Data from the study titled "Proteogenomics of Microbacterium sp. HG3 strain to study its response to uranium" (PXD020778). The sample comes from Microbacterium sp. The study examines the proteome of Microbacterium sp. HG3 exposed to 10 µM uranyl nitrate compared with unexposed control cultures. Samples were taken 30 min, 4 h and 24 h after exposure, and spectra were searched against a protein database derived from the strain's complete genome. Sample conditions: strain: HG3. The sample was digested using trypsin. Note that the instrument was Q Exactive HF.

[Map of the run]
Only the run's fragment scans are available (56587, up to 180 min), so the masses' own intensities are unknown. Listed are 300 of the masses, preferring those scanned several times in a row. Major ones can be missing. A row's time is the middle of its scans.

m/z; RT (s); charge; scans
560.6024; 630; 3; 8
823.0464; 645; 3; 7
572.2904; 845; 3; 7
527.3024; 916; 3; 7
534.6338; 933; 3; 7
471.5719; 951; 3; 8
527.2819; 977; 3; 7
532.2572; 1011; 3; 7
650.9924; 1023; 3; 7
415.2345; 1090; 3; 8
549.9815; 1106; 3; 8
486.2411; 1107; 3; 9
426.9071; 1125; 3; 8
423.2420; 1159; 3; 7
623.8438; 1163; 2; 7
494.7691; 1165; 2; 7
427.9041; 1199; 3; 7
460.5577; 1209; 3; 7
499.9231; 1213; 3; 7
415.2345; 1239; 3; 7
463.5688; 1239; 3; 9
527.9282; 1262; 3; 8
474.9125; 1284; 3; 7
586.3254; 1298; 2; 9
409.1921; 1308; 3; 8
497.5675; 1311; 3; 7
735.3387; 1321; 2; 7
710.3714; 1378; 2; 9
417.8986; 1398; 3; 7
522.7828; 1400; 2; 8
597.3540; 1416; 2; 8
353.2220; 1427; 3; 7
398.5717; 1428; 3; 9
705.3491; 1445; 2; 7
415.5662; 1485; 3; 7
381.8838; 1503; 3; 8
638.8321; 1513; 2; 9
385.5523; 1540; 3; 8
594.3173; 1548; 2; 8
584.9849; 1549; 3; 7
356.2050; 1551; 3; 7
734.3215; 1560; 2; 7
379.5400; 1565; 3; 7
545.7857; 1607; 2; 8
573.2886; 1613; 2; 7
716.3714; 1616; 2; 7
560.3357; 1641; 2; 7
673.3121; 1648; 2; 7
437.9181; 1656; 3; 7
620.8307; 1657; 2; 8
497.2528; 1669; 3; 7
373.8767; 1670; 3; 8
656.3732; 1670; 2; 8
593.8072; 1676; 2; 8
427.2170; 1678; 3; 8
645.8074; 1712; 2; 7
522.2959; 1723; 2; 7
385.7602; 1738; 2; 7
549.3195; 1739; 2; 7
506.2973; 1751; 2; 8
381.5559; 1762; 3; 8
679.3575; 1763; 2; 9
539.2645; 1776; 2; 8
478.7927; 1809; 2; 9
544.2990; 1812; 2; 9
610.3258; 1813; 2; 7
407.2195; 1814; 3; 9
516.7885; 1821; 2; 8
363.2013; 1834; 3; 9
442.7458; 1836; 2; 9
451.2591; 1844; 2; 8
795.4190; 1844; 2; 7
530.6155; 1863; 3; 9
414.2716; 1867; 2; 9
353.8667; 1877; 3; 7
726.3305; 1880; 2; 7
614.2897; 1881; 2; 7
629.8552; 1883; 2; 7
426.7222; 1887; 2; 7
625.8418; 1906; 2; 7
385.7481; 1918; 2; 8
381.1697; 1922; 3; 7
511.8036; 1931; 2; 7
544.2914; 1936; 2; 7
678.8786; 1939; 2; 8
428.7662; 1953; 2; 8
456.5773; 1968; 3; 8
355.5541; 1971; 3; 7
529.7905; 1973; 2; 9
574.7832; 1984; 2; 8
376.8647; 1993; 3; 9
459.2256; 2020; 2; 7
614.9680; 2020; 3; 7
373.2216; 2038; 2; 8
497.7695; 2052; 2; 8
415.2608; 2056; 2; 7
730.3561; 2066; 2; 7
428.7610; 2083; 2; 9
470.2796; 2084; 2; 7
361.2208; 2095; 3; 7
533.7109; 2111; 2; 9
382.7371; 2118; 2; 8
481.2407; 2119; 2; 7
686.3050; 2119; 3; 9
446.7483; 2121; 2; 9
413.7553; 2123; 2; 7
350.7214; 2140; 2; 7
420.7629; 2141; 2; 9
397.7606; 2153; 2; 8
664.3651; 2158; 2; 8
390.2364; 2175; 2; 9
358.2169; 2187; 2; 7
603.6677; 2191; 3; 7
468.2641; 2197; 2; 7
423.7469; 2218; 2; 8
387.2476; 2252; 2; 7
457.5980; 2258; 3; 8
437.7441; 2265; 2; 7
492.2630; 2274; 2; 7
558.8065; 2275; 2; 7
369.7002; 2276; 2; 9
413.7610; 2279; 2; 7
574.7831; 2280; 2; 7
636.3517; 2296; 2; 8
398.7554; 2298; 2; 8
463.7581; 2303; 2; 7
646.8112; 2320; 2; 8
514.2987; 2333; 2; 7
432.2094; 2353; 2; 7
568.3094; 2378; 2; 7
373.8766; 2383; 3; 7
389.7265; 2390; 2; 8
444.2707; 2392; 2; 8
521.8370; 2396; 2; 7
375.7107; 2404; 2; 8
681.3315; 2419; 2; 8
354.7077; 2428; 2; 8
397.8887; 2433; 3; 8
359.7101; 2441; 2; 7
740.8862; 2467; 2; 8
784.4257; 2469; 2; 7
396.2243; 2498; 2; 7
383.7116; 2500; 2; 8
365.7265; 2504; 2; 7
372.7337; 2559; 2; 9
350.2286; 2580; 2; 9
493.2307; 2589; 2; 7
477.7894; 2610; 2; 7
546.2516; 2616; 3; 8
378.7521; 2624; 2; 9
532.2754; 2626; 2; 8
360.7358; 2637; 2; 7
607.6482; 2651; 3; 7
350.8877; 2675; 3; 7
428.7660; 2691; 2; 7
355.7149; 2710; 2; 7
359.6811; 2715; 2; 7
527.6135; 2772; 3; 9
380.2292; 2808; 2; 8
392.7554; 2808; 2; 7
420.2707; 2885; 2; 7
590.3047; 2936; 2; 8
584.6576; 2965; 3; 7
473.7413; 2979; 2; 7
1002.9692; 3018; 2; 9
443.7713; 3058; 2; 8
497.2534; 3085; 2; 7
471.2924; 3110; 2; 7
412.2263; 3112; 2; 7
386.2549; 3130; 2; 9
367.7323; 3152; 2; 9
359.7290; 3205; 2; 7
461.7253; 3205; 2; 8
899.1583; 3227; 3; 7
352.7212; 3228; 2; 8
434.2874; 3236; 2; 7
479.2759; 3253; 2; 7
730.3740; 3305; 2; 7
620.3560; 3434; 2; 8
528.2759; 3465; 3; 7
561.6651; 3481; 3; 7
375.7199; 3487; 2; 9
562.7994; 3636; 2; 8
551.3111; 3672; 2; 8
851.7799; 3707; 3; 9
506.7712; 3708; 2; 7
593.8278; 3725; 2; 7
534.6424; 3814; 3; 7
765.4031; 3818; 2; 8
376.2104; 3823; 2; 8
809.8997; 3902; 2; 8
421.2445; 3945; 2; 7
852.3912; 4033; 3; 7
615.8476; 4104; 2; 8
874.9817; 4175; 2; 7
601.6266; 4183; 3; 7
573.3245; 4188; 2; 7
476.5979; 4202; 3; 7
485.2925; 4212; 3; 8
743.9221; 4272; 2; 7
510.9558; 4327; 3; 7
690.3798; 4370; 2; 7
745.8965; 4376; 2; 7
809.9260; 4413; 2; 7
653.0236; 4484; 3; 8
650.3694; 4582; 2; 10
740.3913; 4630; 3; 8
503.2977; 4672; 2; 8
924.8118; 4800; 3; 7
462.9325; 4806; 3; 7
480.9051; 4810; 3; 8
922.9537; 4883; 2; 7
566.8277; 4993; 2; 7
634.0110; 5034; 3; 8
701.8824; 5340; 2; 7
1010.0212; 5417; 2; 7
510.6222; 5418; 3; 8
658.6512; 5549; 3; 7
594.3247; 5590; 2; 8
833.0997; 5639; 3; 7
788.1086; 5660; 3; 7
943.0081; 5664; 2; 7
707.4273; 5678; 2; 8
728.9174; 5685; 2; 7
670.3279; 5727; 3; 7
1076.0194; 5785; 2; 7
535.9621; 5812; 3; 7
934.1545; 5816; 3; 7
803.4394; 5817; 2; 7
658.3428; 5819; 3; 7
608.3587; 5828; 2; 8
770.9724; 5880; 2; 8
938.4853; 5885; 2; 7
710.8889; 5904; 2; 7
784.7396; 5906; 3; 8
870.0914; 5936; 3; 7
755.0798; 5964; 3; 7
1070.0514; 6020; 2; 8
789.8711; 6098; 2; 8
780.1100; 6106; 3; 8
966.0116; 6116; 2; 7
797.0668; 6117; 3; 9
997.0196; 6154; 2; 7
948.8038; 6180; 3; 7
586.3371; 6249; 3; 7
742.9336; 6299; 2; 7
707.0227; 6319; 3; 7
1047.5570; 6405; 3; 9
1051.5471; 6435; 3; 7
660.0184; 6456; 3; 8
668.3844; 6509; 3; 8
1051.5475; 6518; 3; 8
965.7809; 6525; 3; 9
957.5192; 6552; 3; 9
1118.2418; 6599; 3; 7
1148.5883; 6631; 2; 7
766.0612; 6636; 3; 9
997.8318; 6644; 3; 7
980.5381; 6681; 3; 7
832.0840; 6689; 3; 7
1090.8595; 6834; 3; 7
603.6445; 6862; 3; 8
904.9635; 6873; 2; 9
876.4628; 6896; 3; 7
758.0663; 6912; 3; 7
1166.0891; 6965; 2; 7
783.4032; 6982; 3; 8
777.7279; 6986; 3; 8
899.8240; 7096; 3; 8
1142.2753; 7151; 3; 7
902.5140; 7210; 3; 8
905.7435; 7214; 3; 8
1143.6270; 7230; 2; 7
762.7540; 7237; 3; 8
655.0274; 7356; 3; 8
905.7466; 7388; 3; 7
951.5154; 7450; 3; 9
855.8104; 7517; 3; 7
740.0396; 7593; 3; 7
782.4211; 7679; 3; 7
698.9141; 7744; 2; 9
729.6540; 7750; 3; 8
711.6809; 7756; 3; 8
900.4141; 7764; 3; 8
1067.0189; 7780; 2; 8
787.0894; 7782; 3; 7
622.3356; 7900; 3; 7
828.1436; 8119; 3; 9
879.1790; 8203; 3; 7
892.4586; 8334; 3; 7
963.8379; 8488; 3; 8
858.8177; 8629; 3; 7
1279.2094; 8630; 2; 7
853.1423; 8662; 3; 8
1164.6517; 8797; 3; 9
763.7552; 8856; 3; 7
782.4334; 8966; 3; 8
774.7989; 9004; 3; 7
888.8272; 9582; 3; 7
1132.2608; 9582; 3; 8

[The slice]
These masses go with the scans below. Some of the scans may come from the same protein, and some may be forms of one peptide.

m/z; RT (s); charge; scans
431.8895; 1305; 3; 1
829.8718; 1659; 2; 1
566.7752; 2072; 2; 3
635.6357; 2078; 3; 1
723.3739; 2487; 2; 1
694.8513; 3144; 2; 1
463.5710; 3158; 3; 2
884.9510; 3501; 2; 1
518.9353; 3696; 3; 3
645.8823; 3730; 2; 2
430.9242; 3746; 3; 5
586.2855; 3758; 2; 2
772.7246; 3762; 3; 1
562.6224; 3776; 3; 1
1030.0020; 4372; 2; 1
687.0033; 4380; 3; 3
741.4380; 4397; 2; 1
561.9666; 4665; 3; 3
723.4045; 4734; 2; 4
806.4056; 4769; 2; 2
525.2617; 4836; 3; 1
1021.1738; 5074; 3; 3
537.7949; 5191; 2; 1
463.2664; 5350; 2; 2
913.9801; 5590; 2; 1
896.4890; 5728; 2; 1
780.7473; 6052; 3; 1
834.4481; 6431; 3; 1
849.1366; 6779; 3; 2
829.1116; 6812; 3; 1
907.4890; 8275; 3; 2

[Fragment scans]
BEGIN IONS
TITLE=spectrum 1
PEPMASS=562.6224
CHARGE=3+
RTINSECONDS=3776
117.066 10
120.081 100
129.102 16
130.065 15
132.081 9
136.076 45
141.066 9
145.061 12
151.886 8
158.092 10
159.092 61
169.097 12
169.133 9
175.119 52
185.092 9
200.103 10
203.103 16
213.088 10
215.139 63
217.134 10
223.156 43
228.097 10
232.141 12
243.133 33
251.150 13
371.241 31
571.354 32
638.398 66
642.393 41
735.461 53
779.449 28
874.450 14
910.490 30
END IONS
Ions assigned: no ion series assigned
Best match: unassigned

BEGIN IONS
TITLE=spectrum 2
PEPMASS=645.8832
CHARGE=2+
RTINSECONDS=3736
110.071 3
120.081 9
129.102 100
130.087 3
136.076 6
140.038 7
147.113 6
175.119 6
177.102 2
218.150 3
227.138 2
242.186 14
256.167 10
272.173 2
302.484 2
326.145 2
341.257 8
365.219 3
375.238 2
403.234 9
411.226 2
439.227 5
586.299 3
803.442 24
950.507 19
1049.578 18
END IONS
Ions assigned: 147.11 (y1); 218.15 (y2); 365.22 (y3); 803.44 (y7); 950.51 (y8); 1049.58 (y9); 242.19 (b2); 341.26 (b3); 129.10 (y1-H2O); 130.09 (y1-NH3); 326.15 (int PNN); 375.24 (int KVF); 439.23 (int PNNL); 586.30 (int PNNLF); 120.08 (F immonium)
Best match: IKVFPNNLFAK (confident)

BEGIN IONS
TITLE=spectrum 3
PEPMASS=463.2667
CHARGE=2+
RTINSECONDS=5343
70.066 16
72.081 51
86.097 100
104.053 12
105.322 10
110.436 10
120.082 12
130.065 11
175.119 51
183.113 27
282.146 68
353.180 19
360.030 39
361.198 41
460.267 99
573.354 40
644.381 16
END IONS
Ions assigned: 175.12 (y1); 361.20 (y2); 460.27 (y3); 573.35 (y4); 644.38 (y5); 282.15 (b3); 353.18 (b4); 183.11 (a2); 72.08 (V immonium); 86.10 (L/I immonium)
Best match: (pyro)-QVAAIVWR (confident)

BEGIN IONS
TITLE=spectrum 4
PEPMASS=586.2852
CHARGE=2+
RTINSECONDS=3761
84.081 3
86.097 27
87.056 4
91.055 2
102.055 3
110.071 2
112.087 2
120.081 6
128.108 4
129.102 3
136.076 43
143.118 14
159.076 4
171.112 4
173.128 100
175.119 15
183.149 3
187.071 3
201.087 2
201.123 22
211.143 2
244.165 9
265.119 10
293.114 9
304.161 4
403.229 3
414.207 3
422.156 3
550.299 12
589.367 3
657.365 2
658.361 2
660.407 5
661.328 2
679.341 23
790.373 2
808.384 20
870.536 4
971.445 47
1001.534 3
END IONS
Ions assigned: 175.12 (y1); 304.16 (y2); 403.23 (y3); 550.30 (y4); 679.34 (y5); 808.38 (y6); 971.45 (y7); 201.12 (b2); 661.33 (y5-H2O); 790.37 (y6-H2O); 173.13 (a2); 265.12 (int YE-CO); 293.11 (int YE); 422.16 (int YEE); 86.10 (L/I immonium); 102.06 (E immonium); 112.09 (R-NH3 immonium); 120.08 (F immonium); 136.08 (Y immonium)
Best match: SIYEEFVER (confident)

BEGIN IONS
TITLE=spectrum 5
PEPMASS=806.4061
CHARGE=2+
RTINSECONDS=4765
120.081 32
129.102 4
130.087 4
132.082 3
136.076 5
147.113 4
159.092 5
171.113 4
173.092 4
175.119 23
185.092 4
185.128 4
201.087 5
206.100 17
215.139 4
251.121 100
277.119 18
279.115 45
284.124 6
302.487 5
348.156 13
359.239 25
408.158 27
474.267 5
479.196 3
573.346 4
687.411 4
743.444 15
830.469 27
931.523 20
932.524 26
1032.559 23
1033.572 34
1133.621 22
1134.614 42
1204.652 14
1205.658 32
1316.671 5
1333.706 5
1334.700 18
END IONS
Ions assigned: 175.12 (y1); 359.24 (y3); 474.27 (y4); 573.35 (y5); 743.44 (y7); 830.47 (y8); 931.52 (y9); 1032.56 (y10); 1133.62 (y11); 1204.65 (y12); 1333.71 (y13); 279.12 (b2); 408.16 (b3); 479.20 (b4); 1316.67 (y13-NH3); 251.12 (a2); 171.11 (int GL); 173.09 (int AT); 185.13 (int AL); 201.09 (int EA); 277.12 (int FE); 348.16 (int FEA); 120.08 (F immonium)
Best match: MFEATTTSGLVDALR (confident)

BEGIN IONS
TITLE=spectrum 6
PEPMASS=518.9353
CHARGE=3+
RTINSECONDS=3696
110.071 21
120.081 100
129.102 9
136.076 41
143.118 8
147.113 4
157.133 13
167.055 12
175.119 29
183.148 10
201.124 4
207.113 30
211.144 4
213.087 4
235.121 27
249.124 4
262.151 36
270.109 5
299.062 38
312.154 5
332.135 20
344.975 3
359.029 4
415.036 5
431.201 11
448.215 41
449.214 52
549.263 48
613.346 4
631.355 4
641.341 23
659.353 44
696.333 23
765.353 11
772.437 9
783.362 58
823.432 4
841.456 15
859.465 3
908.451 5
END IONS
Ions assigned: 175.12 (y1); 262.15 (y2); 448.22 (y4); 549.26 (y5); 696.33 (y6); 783.36 (y7); 235.12 (b2); 449.21 (b4); 659.35 (b6); 772.44 (b7); 859.47 (b8); 765.35 (y7-H2O); 332.14 (b3-H2O); 431.20 (b4-H2O); 641.34 (b6-H2O); 841.46 (b8-H2O); 631.36 (a6); 183.15 (int PL-CO); 201.12 (int IS); 211.14 (int PL); 213.09 (int PD); 249.12 (int FT); 312.15 (int PDV); 110.07 (H immonium); 120.08 (F immonium)
Best match: HPDVPLISFTGESR (confident)

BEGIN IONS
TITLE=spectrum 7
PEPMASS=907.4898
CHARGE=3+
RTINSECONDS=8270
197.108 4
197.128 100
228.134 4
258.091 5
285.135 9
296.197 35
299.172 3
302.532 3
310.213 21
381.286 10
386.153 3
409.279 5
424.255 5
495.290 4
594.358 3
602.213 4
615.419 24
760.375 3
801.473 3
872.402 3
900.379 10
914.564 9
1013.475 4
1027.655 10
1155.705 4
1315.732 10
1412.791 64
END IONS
Ions assigned: 615.42 (y5); 801.47 (y7); 914.56 (y8); 1027.66 (y9); 1155.71 (y10); 1315.73 (y11); 1412.79 (y12); 197.13 (b2); 296.20 (b3); 409.28 (b4); 594.36 (b6); 381.29 (a4); 228.13 (int IN); 258.09 (int PC(cam)); 285.14 (int FH); 299.17 (int INA); 310.21 (int PVI); 424.26 (int PVIN); 495.29 (int PVINA)
Best match: VPVINALSDDFHPC(cam)QLLADLLTIR (probable)

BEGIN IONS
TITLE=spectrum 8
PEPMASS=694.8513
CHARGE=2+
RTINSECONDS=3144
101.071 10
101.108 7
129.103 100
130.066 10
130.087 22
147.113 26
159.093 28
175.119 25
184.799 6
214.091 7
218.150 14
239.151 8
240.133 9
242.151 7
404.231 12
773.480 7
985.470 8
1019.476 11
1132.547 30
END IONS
Ions assigned: 147.11 (y1); 218.15 (y2); 404.23 (y3); 1132.55 (y9); 985.47 (b8); 129.10 (y1-H2O); 130.09 (y1-NH3); 239.15 (b2-H2O); 240.13 (b2-NH3); 101.11 (a1); 242.15 (int QL); 101.07 (Q immonium); 159.09 (W immonium)
Best match: KQLDAWQDWAK (confident)

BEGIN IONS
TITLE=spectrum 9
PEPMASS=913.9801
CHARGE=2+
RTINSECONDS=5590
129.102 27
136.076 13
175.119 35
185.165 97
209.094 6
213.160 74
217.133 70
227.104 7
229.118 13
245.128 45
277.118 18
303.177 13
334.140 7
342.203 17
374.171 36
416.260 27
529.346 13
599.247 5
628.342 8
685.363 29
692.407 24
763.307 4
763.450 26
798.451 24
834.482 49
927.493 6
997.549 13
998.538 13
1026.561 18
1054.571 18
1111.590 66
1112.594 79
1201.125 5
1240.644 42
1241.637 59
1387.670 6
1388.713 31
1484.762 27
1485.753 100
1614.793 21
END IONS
Ions assigned: no ion series assigned
Best match: no peptide assigned

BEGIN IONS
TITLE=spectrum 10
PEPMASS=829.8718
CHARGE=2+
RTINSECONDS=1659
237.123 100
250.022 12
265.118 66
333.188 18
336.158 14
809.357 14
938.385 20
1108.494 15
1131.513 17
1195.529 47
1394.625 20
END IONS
Ions assigned: 333.19 (y3); 938.39 (y8); 1108.49 (y10); 1195.53 (y11); 1394.63 (y13); 265.12 (b2); 336.16 (b3); 237.12 (a2)
Best match: TYAQSGLEEM(ox)AEGTR (confident)

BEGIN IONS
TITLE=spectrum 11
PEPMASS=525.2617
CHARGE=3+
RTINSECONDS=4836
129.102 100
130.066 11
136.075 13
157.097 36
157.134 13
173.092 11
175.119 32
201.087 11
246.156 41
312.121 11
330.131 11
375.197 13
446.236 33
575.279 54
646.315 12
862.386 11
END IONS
Ions assigned: 175.12 (y1); 246.16 (y2); 375.20 (y3); 446.24 (y4); 575.28 (y5); 646.32 (y6); 862.39 (y8); 157.10 (b2); 129.10 (a2); 173.09 (int TA); 201.09 (int EA); 312.12 (int EEA-H2O); 330.13 (int EEA)
Best match: GVEEALLDTAEAEAR (confident)

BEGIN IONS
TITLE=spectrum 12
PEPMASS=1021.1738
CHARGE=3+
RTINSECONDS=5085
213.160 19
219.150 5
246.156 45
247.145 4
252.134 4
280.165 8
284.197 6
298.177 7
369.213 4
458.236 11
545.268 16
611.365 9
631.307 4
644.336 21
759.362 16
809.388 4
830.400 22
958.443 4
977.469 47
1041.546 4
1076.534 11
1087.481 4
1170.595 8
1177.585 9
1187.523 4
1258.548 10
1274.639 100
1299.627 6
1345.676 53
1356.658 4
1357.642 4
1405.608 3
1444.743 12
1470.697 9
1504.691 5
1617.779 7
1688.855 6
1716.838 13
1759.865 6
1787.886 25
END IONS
Ions assigned: 246.16 (y2); 458.24 (y4); 545.27 (y5); 644.34 (y6); 759.36 (y7); 830.40 (y8); 977.47 (y9); 1076.53 (y10); 1177.59 (y11); 1274.64 (y12); 1345.68 (y13); 1444.74 (y14); 213.16 (b2); 284.20 (b3); 611.37 (b7); 1041.55 (b11); 1170.60 (b12); 1299.63 (b13); 1356.66 (b14); 1470.70 (b15); 1617.78 (b16); 809.39 (b16²⁺); 1716.84 (b17); 1787.89 (b18); 219.15 (int FV-CO); 247.15 (int FV); 280.17 (int PTV-H2O); 298.18 (int PTV); 369.21 (int VAPT); 631.31 (int PTVFAD)
Best match: LVAGGGRPEGFEEGNFVAPTVFADVSPDAR (confident)

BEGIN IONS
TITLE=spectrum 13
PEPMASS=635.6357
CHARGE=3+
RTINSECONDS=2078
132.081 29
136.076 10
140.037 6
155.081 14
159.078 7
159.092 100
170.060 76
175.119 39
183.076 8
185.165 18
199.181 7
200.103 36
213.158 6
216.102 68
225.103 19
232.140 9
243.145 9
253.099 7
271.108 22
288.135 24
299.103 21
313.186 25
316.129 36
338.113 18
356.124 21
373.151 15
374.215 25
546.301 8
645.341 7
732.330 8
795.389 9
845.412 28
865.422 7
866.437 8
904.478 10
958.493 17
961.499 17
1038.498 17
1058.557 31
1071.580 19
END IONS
Ions assigned: 175.12 (y1); 374.22 (y3); 645.34 (y5); 795.39 (y15²⁺); 316.13 (b2); 373.15 (b3); 1038.50 (y9-NH3); 288.14 (a2); 136.08 (Y immonium); 159.09 (W immonium)
Best match: WEGYAGVSPTPDRDQAR (probable)

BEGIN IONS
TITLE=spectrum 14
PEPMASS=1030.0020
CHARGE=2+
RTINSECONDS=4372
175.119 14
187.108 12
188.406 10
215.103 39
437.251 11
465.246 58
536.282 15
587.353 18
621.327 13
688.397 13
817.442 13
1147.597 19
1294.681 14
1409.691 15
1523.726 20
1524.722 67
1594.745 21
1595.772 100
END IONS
Ions assigned: 175.12 (y1); 587.35 (y5); 688.40 (y6); 817.44 (y7); 1523.73 (y13); 1594.75 (y14); 215.10 (b2); 465.25 (b4); 536.28 (b5); 187.11 (a2); 437.25 (a4)
Best match: DVLHADDFTEVETPTLTR (probable)

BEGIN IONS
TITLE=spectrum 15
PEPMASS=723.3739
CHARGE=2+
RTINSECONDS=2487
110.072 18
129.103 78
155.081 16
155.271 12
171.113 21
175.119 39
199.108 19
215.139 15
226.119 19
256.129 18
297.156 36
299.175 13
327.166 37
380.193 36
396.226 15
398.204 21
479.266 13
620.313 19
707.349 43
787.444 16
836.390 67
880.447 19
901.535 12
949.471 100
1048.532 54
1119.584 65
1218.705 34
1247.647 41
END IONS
Ions assigned: 175.12 (y1); 620.31 (y6); 707.35 (y7); 836.39 (y8); 949.47 (y9); 1048.53 (y10); 1119.58 (y11); 1247.65 (y13); 199.11 (b2); 256.13 (b3); 327.17 (b4); 398.20 (b5); 380.19 (b5-H2O); 479.27 (b6-H2O); 171.11 (a2); 155.08 (int PG); 226.12 (int PGA); 297.16 (int PGAA); 396.23 (int PGAAV)
Best match: TPGAAVIESGPAGYR (confident)

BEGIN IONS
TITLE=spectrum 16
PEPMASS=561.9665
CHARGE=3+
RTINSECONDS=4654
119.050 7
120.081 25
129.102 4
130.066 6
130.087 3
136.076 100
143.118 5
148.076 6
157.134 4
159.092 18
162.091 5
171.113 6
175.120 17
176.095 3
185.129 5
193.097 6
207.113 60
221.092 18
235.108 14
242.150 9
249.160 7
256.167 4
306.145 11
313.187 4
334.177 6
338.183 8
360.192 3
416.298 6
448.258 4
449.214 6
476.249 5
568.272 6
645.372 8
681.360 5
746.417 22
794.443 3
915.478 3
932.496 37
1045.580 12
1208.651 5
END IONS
Ions assigned: 175.12 (y1); 416.30 (y3); 645.37 (y5); 746.42 (y6); 932.50 (y7); 1045.58 (y8); 1208.65 (y9); 221.09 (b2); 334.18 (b3); 476.25 (b5); 915.48 (y7-NH3); 193.10 (a2); 448.26 (a5); 143.12 (int GL-CO); 157.13 (int LA-CO); 171.11 (int GL); 185.13 (int LA); 207.11 (int AY-CO); 235.11 (int AY); 242.15 (int GLA); 256.17 (int LAA); 306.15 (int AAY); 313.19 (int GLAA); 136.08 (Y immonium); 159.09 (W immonium)
Best match: YGLAAYIWTNDLKR (confident)

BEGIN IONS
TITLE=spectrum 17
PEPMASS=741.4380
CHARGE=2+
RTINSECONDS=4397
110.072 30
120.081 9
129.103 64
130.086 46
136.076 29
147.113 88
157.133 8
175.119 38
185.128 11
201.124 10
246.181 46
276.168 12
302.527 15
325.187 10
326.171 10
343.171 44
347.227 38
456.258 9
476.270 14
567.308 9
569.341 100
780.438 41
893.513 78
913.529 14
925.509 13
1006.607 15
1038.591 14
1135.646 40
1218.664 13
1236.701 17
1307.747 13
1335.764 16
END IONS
Ions assigned: 147.11 (y1); 246.18 (y2); 347.23 (y3); 476.27 (y4); 913.53 (y8); 343.17 (b3); 456.26 (b4); 569.34 (b5); 780.44 (b7); 893.51 (b8); 1006.61 (b9); 1135.65 (b10); 1236.70 (b11); 1335.76 (b12); 129.10 (y1-H2O); 130.09 (y1-NH3); 1307.75 (y12-H2O); 325.19 (b6-NH3²⁺); 201.12 (int TV)
Best match: RADLIPNLIETVK (probable); alternatively RADLLPNLIETVK (unlikely)

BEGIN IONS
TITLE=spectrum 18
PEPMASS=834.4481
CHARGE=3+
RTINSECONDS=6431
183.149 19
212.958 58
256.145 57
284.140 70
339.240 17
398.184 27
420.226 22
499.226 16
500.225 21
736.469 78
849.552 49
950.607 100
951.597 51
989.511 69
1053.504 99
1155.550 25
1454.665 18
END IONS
Ions assigned: 420.23 (y3); 1053.50 (y8); 1454.67 (y11); 339.24 (b3); 736.47 (b8); 849.55 (b9); 950.61 (b10); 989.51 (y8-CH4SO); 256.15 (int PW-CO); 284.14 (int PW); 398.18 (int PWN); 499.23 (int TPWN)
Best match: KPIGVAGLITPWNTPFM(ox)LESWK (probable)

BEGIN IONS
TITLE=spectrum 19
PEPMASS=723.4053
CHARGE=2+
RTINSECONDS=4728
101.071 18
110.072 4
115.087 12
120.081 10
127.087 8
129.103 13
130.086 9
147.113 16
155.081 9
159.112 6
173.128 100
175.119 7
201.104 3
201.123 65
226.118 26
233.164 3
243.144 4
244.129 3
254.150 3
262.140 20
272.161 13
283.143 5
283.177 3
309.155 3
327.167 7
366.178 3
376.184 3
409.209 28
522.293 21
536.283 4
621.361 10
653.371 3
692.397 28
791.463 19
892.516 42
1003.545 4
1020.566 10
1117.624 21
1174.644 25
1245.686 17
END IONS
Ions assigned: 147.11 (y1); 262.14 (y2); 409.21 (y3); 522.29 (y4); 621.36 (y5); 692.40 (y6); 791.46 (y7); 892.52 (y8); 1020.57 (y9); 1117.62 (y10); 1174.64 (y11); 1245.69 (y12); 201.12 (b2); 272.16 (b3); 129.10 (y1-H2O); 130.09 (y1-NH3); 244.13 (y2-H2O); 1003.55 (y9-NH3); 254.15 (b3-H2O); 536.28 (b6-H2O); 173.13 (a2); 127.09 (int GP-CO); 155.08 (int GP); 226.12 (int PQ); 309.16 (int PQT-H2O); 327.17 (int PQT); 376.18 (int IFD); 101.07 (Q immonium); 120.08 (F immonium)
Best match: SLAGPQTVAVIFDK (confident)

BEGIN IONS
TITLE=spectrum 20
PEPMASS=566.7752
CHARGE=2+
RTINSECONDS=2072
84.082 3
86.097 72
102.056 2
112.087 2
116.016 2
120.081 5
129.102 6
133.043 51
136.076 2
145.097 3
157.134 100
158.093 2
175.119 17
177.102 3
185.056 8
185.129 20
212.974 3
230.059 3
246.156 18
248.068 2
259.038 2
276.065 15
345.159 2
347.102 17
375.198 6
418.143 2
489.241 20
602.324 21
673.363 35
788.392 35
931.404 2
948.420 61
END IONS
Ions assigned: 175.12 (y1); 246.16 (y2); 375.20 (y3); 489.24 (y4); 602.32 (y5); 673.36 (y6); 788.39 (y7); 948.42 (y8); 185.13 (b2); 345.16 (b3); 158.09 (y1-NH3); 157.13 (a2); 248.07 (int C(cam)D-CO); 276.07 (int C(cam)D); 347.10 (int C(cam)DA); 86.10 (L/I immonium); 102.06 (E immonium); 112.09 (R-NH3 immonium); 133.04 (C(cam) immonium)
Best match: AIC(cam)DALNEAR (confident)

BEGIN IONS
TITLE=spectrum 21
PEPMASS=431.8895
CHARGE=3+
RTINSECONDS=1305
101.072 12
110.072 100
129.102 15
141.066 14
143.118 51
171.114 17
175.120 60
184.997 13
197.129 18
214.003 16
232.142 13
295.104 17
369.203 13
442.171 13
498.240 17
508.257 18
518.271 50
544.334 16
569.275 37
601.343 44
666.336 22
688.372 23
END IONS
Ions assigned: 175.12 (y1); 369.20 (y3); 498.24 (y4); 569.28 (y5); 666.34 (y6); 101.07 (a1); 143.12 (int LG-CO); 171.11 (int LG); 110.07 (H immonium)
Best match: QLGLDTPAEGHR (probable)

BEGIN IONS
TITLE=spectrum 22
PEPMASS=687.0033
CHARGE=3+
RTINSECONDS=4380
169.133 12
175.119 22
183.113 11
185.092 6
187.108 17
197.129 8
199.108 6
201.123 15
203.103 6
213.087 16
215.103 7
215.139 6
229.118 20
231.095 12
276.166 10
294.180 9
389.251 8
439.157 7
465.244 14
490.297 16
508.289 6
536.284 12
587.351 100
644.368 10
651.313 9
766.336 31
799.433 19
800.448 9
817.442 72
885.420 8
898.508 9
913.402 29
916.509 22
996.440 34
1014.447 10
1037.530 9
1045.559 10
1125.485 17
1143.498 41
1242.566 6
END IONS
The same neutral mass as scan 14, in a different charge state and at about the same time. Shared peaks include that scan's b2, b4, b5, y1, y5 and y7.
Ions assigned: 175.12 (y1); 276.17 (y2); 389.25 (y3); 490.30 (y4); 587.35 (y5); 294.18 (y5²⁺); 817.44 (y7); 916.51 (y8); 1045.56 (y9); 215.10 (b2); 465.24 (b4); 536.28 (b5); 651.31 (b6); 766.34 (b7); 913.40 (b8); 1014.45 (b9); 1143.50 (b10); 1242.57 (b11); 799.43 (y7-H2O); 898.51 (y8-H2O); 996.44 (b9-H2O); 1125.49 (b10-H2O); 187.11 (a2); 508.29 (a5); 197.13 (int TL-H2O); 199.11 (int TP); 201.12 (int EV-CO); 215.14 (int TL); 229.12 (int EV); 439.16 (int HADD)
Best match: DVLHADDFTEVETPTLTR (confident)

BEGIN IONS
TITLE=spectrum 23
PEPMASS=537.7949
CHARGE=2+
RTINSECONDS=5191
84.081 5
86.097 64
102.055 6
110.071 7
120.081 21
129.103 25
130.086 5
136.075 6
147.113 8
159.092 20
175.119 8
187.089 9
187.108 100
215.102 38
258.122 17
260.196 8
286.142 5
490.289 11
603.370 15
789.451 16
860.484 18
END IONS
Ions assigned: 147.11 (y1); 260.20 (y2); 490.29 (y4); 603.37 (y5); 789.45 (y6); 860.48 (y7); 215.10 (b2); 286.14 (b3); 129.10 (y1-H2O); 130.09 (y1-NH3); 187.11 (a2); 258.12 (int AW); 84.08 (K-NH3 immonium); 86.10 (L/I immonium); 102.06 (E immonium); 159.09 (W immonium)
Best match: DVAWLTELK (confident)

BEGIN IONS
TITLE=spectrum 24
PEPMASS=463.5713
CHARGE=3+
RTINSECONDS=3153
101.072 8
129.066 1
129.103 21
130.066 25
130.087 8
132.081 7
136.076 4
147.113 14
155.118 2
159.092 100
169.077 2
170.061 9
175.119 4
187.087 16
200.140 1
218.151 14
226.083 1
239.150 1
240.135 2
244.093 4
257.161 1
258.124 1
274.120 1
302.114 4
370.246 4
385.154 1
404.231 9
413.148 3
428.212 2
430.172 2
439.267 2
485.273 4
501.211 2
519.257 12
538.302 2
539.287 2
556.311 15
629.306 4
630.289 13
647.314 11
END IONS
The same neutral mass as scan 8, in a different charge state and at about the same time. Shared peaks include that scan's y1, y2 and y3.
Ions assigned: 147.11 (y1); 218.15 (y2); 404.23 (y3); 519.26 (y4); 647.31 (y5); 257.16 (b2); 370.25 (b3); 485.27 (b4); 556.31 (b5); 129.10 (y1-H2O); 130.09 (y1-NH3); 200.14 (y2-H2O); 629.31 (y5-H2O); 630.29 (y5-NH3); 239.15 (b2-H2O); 240.14 (b2-NH3); 538.30 (b5-H2O); 539.29 (b5-NH3); 244.09 (int QD); 258.12 (int AW); 274.12 (int DW-CO); 302.11 (int DW); 428.21 (int QLDA); 430.17 (int WQD); 501.21 (int DAWQ); 101.07 (Q immonium); 159.09 (W immonium)
Best match: KQLDAWQDWAK (confident)

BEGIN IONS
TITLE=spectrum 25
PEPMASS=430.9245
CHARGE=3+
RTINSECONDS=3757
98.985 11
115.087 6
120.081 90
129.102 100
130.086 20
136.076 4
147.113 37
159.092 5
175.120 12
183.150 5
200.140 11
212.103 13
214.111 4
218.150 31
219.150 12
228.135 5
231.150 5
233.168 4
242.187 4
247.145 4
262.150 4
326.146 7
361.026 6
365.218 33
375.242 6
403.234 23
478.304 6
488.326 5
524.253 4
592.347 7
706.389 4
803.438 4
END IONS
Same neutral mass as scan 2, in a different charge state and at about the same time. Recurring here: scan 2's b2, y1, y2, y3 and y7.
Ions assigned: 147.11 (y1); 218.15 (y2); 365.22 (y3); 478.30 (y4); 592.35 (y5); 706.39 (y6); 803.44 (y7); 242.19 (b2); 488.33 (b4); 129.10 (y1-H2O); 130.09 (y1-NH3); 200.14 (y2-H2O); 212.10 (int PN); 219.15 (int VF-CO); 228.14 (int NL); 247.15 (int VF); 326.15 (int PNN); 375.24 (int KVF); 120.08 (F immonium)
Best match: IKVFPNNLFAK (confident)

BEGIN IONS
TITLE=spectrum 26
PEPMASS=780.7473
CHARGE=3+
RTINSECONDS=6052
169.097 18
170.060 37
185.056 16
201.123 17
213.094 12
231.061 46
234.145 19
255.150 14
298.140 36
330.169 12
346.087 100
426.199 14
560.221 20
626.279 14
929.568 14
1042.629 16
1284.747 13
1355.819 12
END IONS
Ions assigned: 929.57 (y8); 1355.82 (y12); 231.06 (b2); 346.09 (b3); 560.22 (b5); 169.10 (int PA); 298.14 (int PAE); 330.17 (int DLT); 426.20 (int PAEQ); 626.28 (int PAEQAE)
Best match: DDDLTPAEQAEILDLAIELKK (probable)

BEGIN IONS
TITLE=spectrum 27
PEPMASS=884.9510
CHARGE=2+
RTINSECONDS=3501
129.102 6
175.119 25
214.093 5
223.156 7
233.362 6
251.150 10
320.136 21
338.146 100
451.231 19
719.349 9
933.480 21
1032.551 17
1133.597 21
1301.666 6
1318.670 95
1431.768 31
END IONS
Ions assigned: 175.12 (y1); 719.35 (y6); 933.48 (y8); 1032.55 (y9); 1133.60 (y10); 1318.67 (y12); 1431.77 (y13); 338.15 (b3); 451.23 (b4); 320.14 (b3-H2O); 223.16 (int HI-CO); 251.15 (int HI)
Best match: AEHIGQTVTLSGWVDR (probable)

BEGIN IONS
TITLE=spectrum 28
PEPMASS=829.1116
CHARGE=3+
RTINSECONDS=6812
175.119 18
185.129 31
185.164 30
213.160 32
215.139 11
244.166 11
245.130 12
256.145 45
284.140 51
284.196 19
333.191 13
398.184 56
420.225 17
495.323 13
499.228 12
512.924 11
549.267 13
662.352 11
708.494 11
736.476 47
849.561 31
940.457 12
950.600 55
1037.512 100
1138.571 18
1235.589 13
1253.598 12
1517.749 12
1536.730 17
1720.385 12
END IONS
Relative to scan 18, this peptide measures about 16.01 Da lighter. Shared peaks include scan 18's b8, b9, b10 and y3. Moved by the same mass: that scan's y8 to 1037.51.
Ions assigned: 333.19 (y2); 420.23 (y3); 549.27 (y4); 662.35 (y5); 940.46 (y7); 1037.51 (y8); 1138.57 (y9); 495.32 (b5); 736.48 (b8); 849.56 (b9); 950.60 (b10); 1235.59 (y10-NH3); 1517.75 (y12-H2O); 215.14 (int IT); 245.13 (int PF); 256.15 (int PW-CO); 284.14 (int PW); 284.20 (int GLI); 398.18 (int PWN); 499.23 (int TPWN)
Best match: KPIGVAGLITPWNTPFMLESWK (probable)

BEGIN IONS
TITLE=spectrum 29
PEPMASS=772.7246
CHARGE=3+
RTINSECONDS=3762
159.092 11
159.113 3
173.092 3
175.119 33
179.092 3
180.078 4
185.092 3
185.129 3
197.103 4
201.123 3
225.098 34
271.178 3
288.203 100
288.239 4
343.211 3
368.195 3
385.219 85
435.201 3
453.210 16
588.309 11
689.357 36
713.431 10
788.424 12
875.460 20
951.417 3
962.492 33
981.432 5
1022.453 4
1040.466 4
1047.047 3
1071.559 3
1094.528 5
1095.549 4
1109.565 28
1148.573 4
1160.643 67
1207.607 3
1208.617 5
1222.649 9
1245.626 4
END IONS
Ions assigned: 175.12 (y1); 288.20 (y2); 588.31 (y5); 689.36 (y6); 788.42 (y7); 875.46 (y8); 962.49 (y9); 1109.57 (y10); 1222.65 (y11); 225.10 (b2); 453.21 (b4); 981.43 (b8); 1094.53 (b9); 1207.61 (b10); 271.18 (y2-NH3); 385.22 (y3-H2O); 435.20 (b4-H2O); 197.10 (a2); 173.09 (int TA); 201.12 (int SL); 1208.62 (b10 13C)
Best match: HSLDQRDEILFSSVTANDIR (confident)

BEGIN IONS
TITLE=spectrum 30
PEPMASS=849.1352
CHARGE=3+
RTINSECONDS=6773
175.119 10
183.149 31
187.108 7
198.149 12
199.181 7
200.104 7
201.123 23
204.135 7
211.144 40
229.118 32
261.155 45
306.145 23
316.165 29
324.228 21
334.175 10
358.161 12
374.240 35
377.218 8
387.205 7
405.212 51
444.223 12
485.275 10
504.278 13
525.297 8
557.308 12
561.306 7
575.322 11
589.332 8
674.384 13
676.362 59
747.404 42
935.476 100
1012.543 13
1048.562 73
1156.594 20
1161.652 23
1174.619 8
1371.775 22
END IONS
Ions assigned: 204.14 (y2); 261.16 (y3); 374.24 (y4); 589.33 (y6); 676.36 (y7); 747.40 (y8); 935.48 (y10); 1048.56 (y11); 1161.65 (y12); 1371.78 (y14); 187.11 (b2); 334.18 (b3); 405.21 (b4); 504.28 (b5); 561.31 (b6); 674.38 (b7); 1174.62 (b13); 485.28 (y5-NH3); 316.17 (b3-H2O); 387.21 (b4-H2O); 1012.54 (b11-H2O); 1156.59 (b13-H2O); 377.22 (a4); 183.15 (int PL-CO); 201.12 (int IS); 211.14 (int PL); 229.12 (int DL); 306.15 (int SFA); 324.23 (int PLI)
Best match: VSFAVGIADLGGSPLIISTASSQLGGK (confident)

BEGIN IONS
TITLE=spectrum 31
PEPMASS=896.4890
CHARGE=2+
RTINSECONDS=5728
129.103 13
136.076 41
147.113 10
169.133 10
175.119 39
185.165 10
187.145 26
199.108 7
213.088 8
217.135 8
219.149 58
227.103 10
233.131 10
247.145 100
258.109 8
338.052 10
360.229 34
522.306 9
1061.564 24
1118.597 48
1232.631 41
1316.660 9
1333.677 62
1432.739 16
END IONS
Ions assigned: 175.12 (y1); 522.31 (y4); 1061.56 (y9); 1118.60 (y10); 1232.63 (y11); 1333.68 (y12); 1432.74 (y13); 247.15 (b2); 360.23 (b3); 1316.66 (y12-NH3); 219.15 (a2); 136.08 (Y immonium)
Best match: FVIVTNGPIEEALAYR (confident)

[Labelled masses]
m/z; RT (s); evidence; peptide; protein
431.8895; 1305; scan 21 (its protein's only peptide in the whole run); QLGLDTPAEGHR; Isoprenyl transferase (A0ACD4BAP9) (rests on one peptide)
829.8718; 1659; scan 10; TYAQSGLEEM(ox)AEGTR; argF
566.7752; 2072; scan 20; AIC(cam)DALNEAR; -
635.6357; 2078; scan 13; WEGYAGVSPTPDRDQAR; -
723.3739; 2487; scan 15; TPGAAVIESGPAGYR; -
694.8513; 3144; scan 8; KQLDAWQDWAK; aspS
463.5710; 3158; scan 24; KQLDAWQDWAK; aspS
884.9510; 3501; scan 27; AEHIGQTVTLSGWVDR; aspS
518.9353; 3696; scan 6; HPDVPLISFTGESR; hpaE
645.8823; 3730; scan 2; IKVFPNNLFAK; LemA family protein (A0A4Y4B5M3)
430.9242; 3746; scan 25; IKVFPNNLFAK; LemA family protein (A0A4Y4B5M3)
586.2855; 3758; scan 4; SIYEEFVER; hpaE
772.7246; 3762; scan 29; HSLDQRDEILFSSVTANDIR; -
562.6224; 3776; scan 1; no label; -
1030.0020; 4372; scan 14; DVLHADDFTEVETPTLTR; aspS
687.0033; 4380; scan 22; DVLHADDFTEVETPTLTR; aspS
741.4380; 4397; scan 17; RADLIPNLIETVK; LemA family protein (A0A4Y4B5M3)
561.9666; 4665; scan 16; YGLAAYIWTNDLKR; hpaE
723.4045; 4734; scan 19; SLAGPQTVAVIFDK; argF
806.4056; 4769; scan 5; MFEATTTSGLVDALR; -
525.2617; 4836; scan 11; GVEEALLDTAEAEAR; -
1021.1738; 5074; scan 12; LVAGGGRPEGFEEGNFVAPTVFADVSPDAR; hpaE
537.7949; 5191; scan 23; DVAWLTELK; -
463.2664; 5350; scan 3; (pyro)-QVAAIVWR; argF
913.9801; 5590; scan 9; no label; -
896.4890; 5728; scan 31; FVIVTNGPIEEALAYR; -
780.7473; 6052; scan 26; DDDLTPAEQAEILDLAIELKK; argF
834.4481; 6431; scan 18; KPIGVAGLITPWNTPFM(ox)LESWK; hpaE
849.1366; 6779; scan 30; VSFAVGIADLGGSPLIISTASSQLGGK; argF
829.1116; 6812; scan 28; KPIGVAGLITPWNTPFMLESWK; hpaE
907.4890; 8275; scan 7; VPVINALSDDFHPC(cam)QLLADLLTIR; argF

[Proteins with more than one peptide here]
- Scans 2, 17 and 25: 2 peptides of LemA family protein (F6W70_05135, A0A4Y4B5M3, Microbacterium maritypicum). These scans cover residues 49-61 and 152-162 of its 188 residues.
- Scans 3, 7, 10, 19, 26 and 30: 6 peptides of Ornithine carbamoyltransferase (argF, A0ACD4B9J5, Microbacterium maritypicum). These scans cover residues 8-28, 35-48, 55-81 and 94-140 of its 309 residues.
- Scans 4, 6, 12, 16, 18 and 28: 5 peptides of 5-carboxymethyl-2-hydroxymuconate semialdehyde dehydrogenase (hpaE, A0AAJ6ASF2, Microbacterium maritypicum). These scans cover residues 149-170, 227-240, 304-312, 357-386 and 417-430 of its 499 residues.
- Scans 8, 14, 22, 24 and 27: 3 peptides of Aspartate--tRNA ligase (aspS, A0ACD4B8C9, Microbacterium maritypicum). These scans cover residues 12-27, 152-169 and 328-338 of its 593 residues.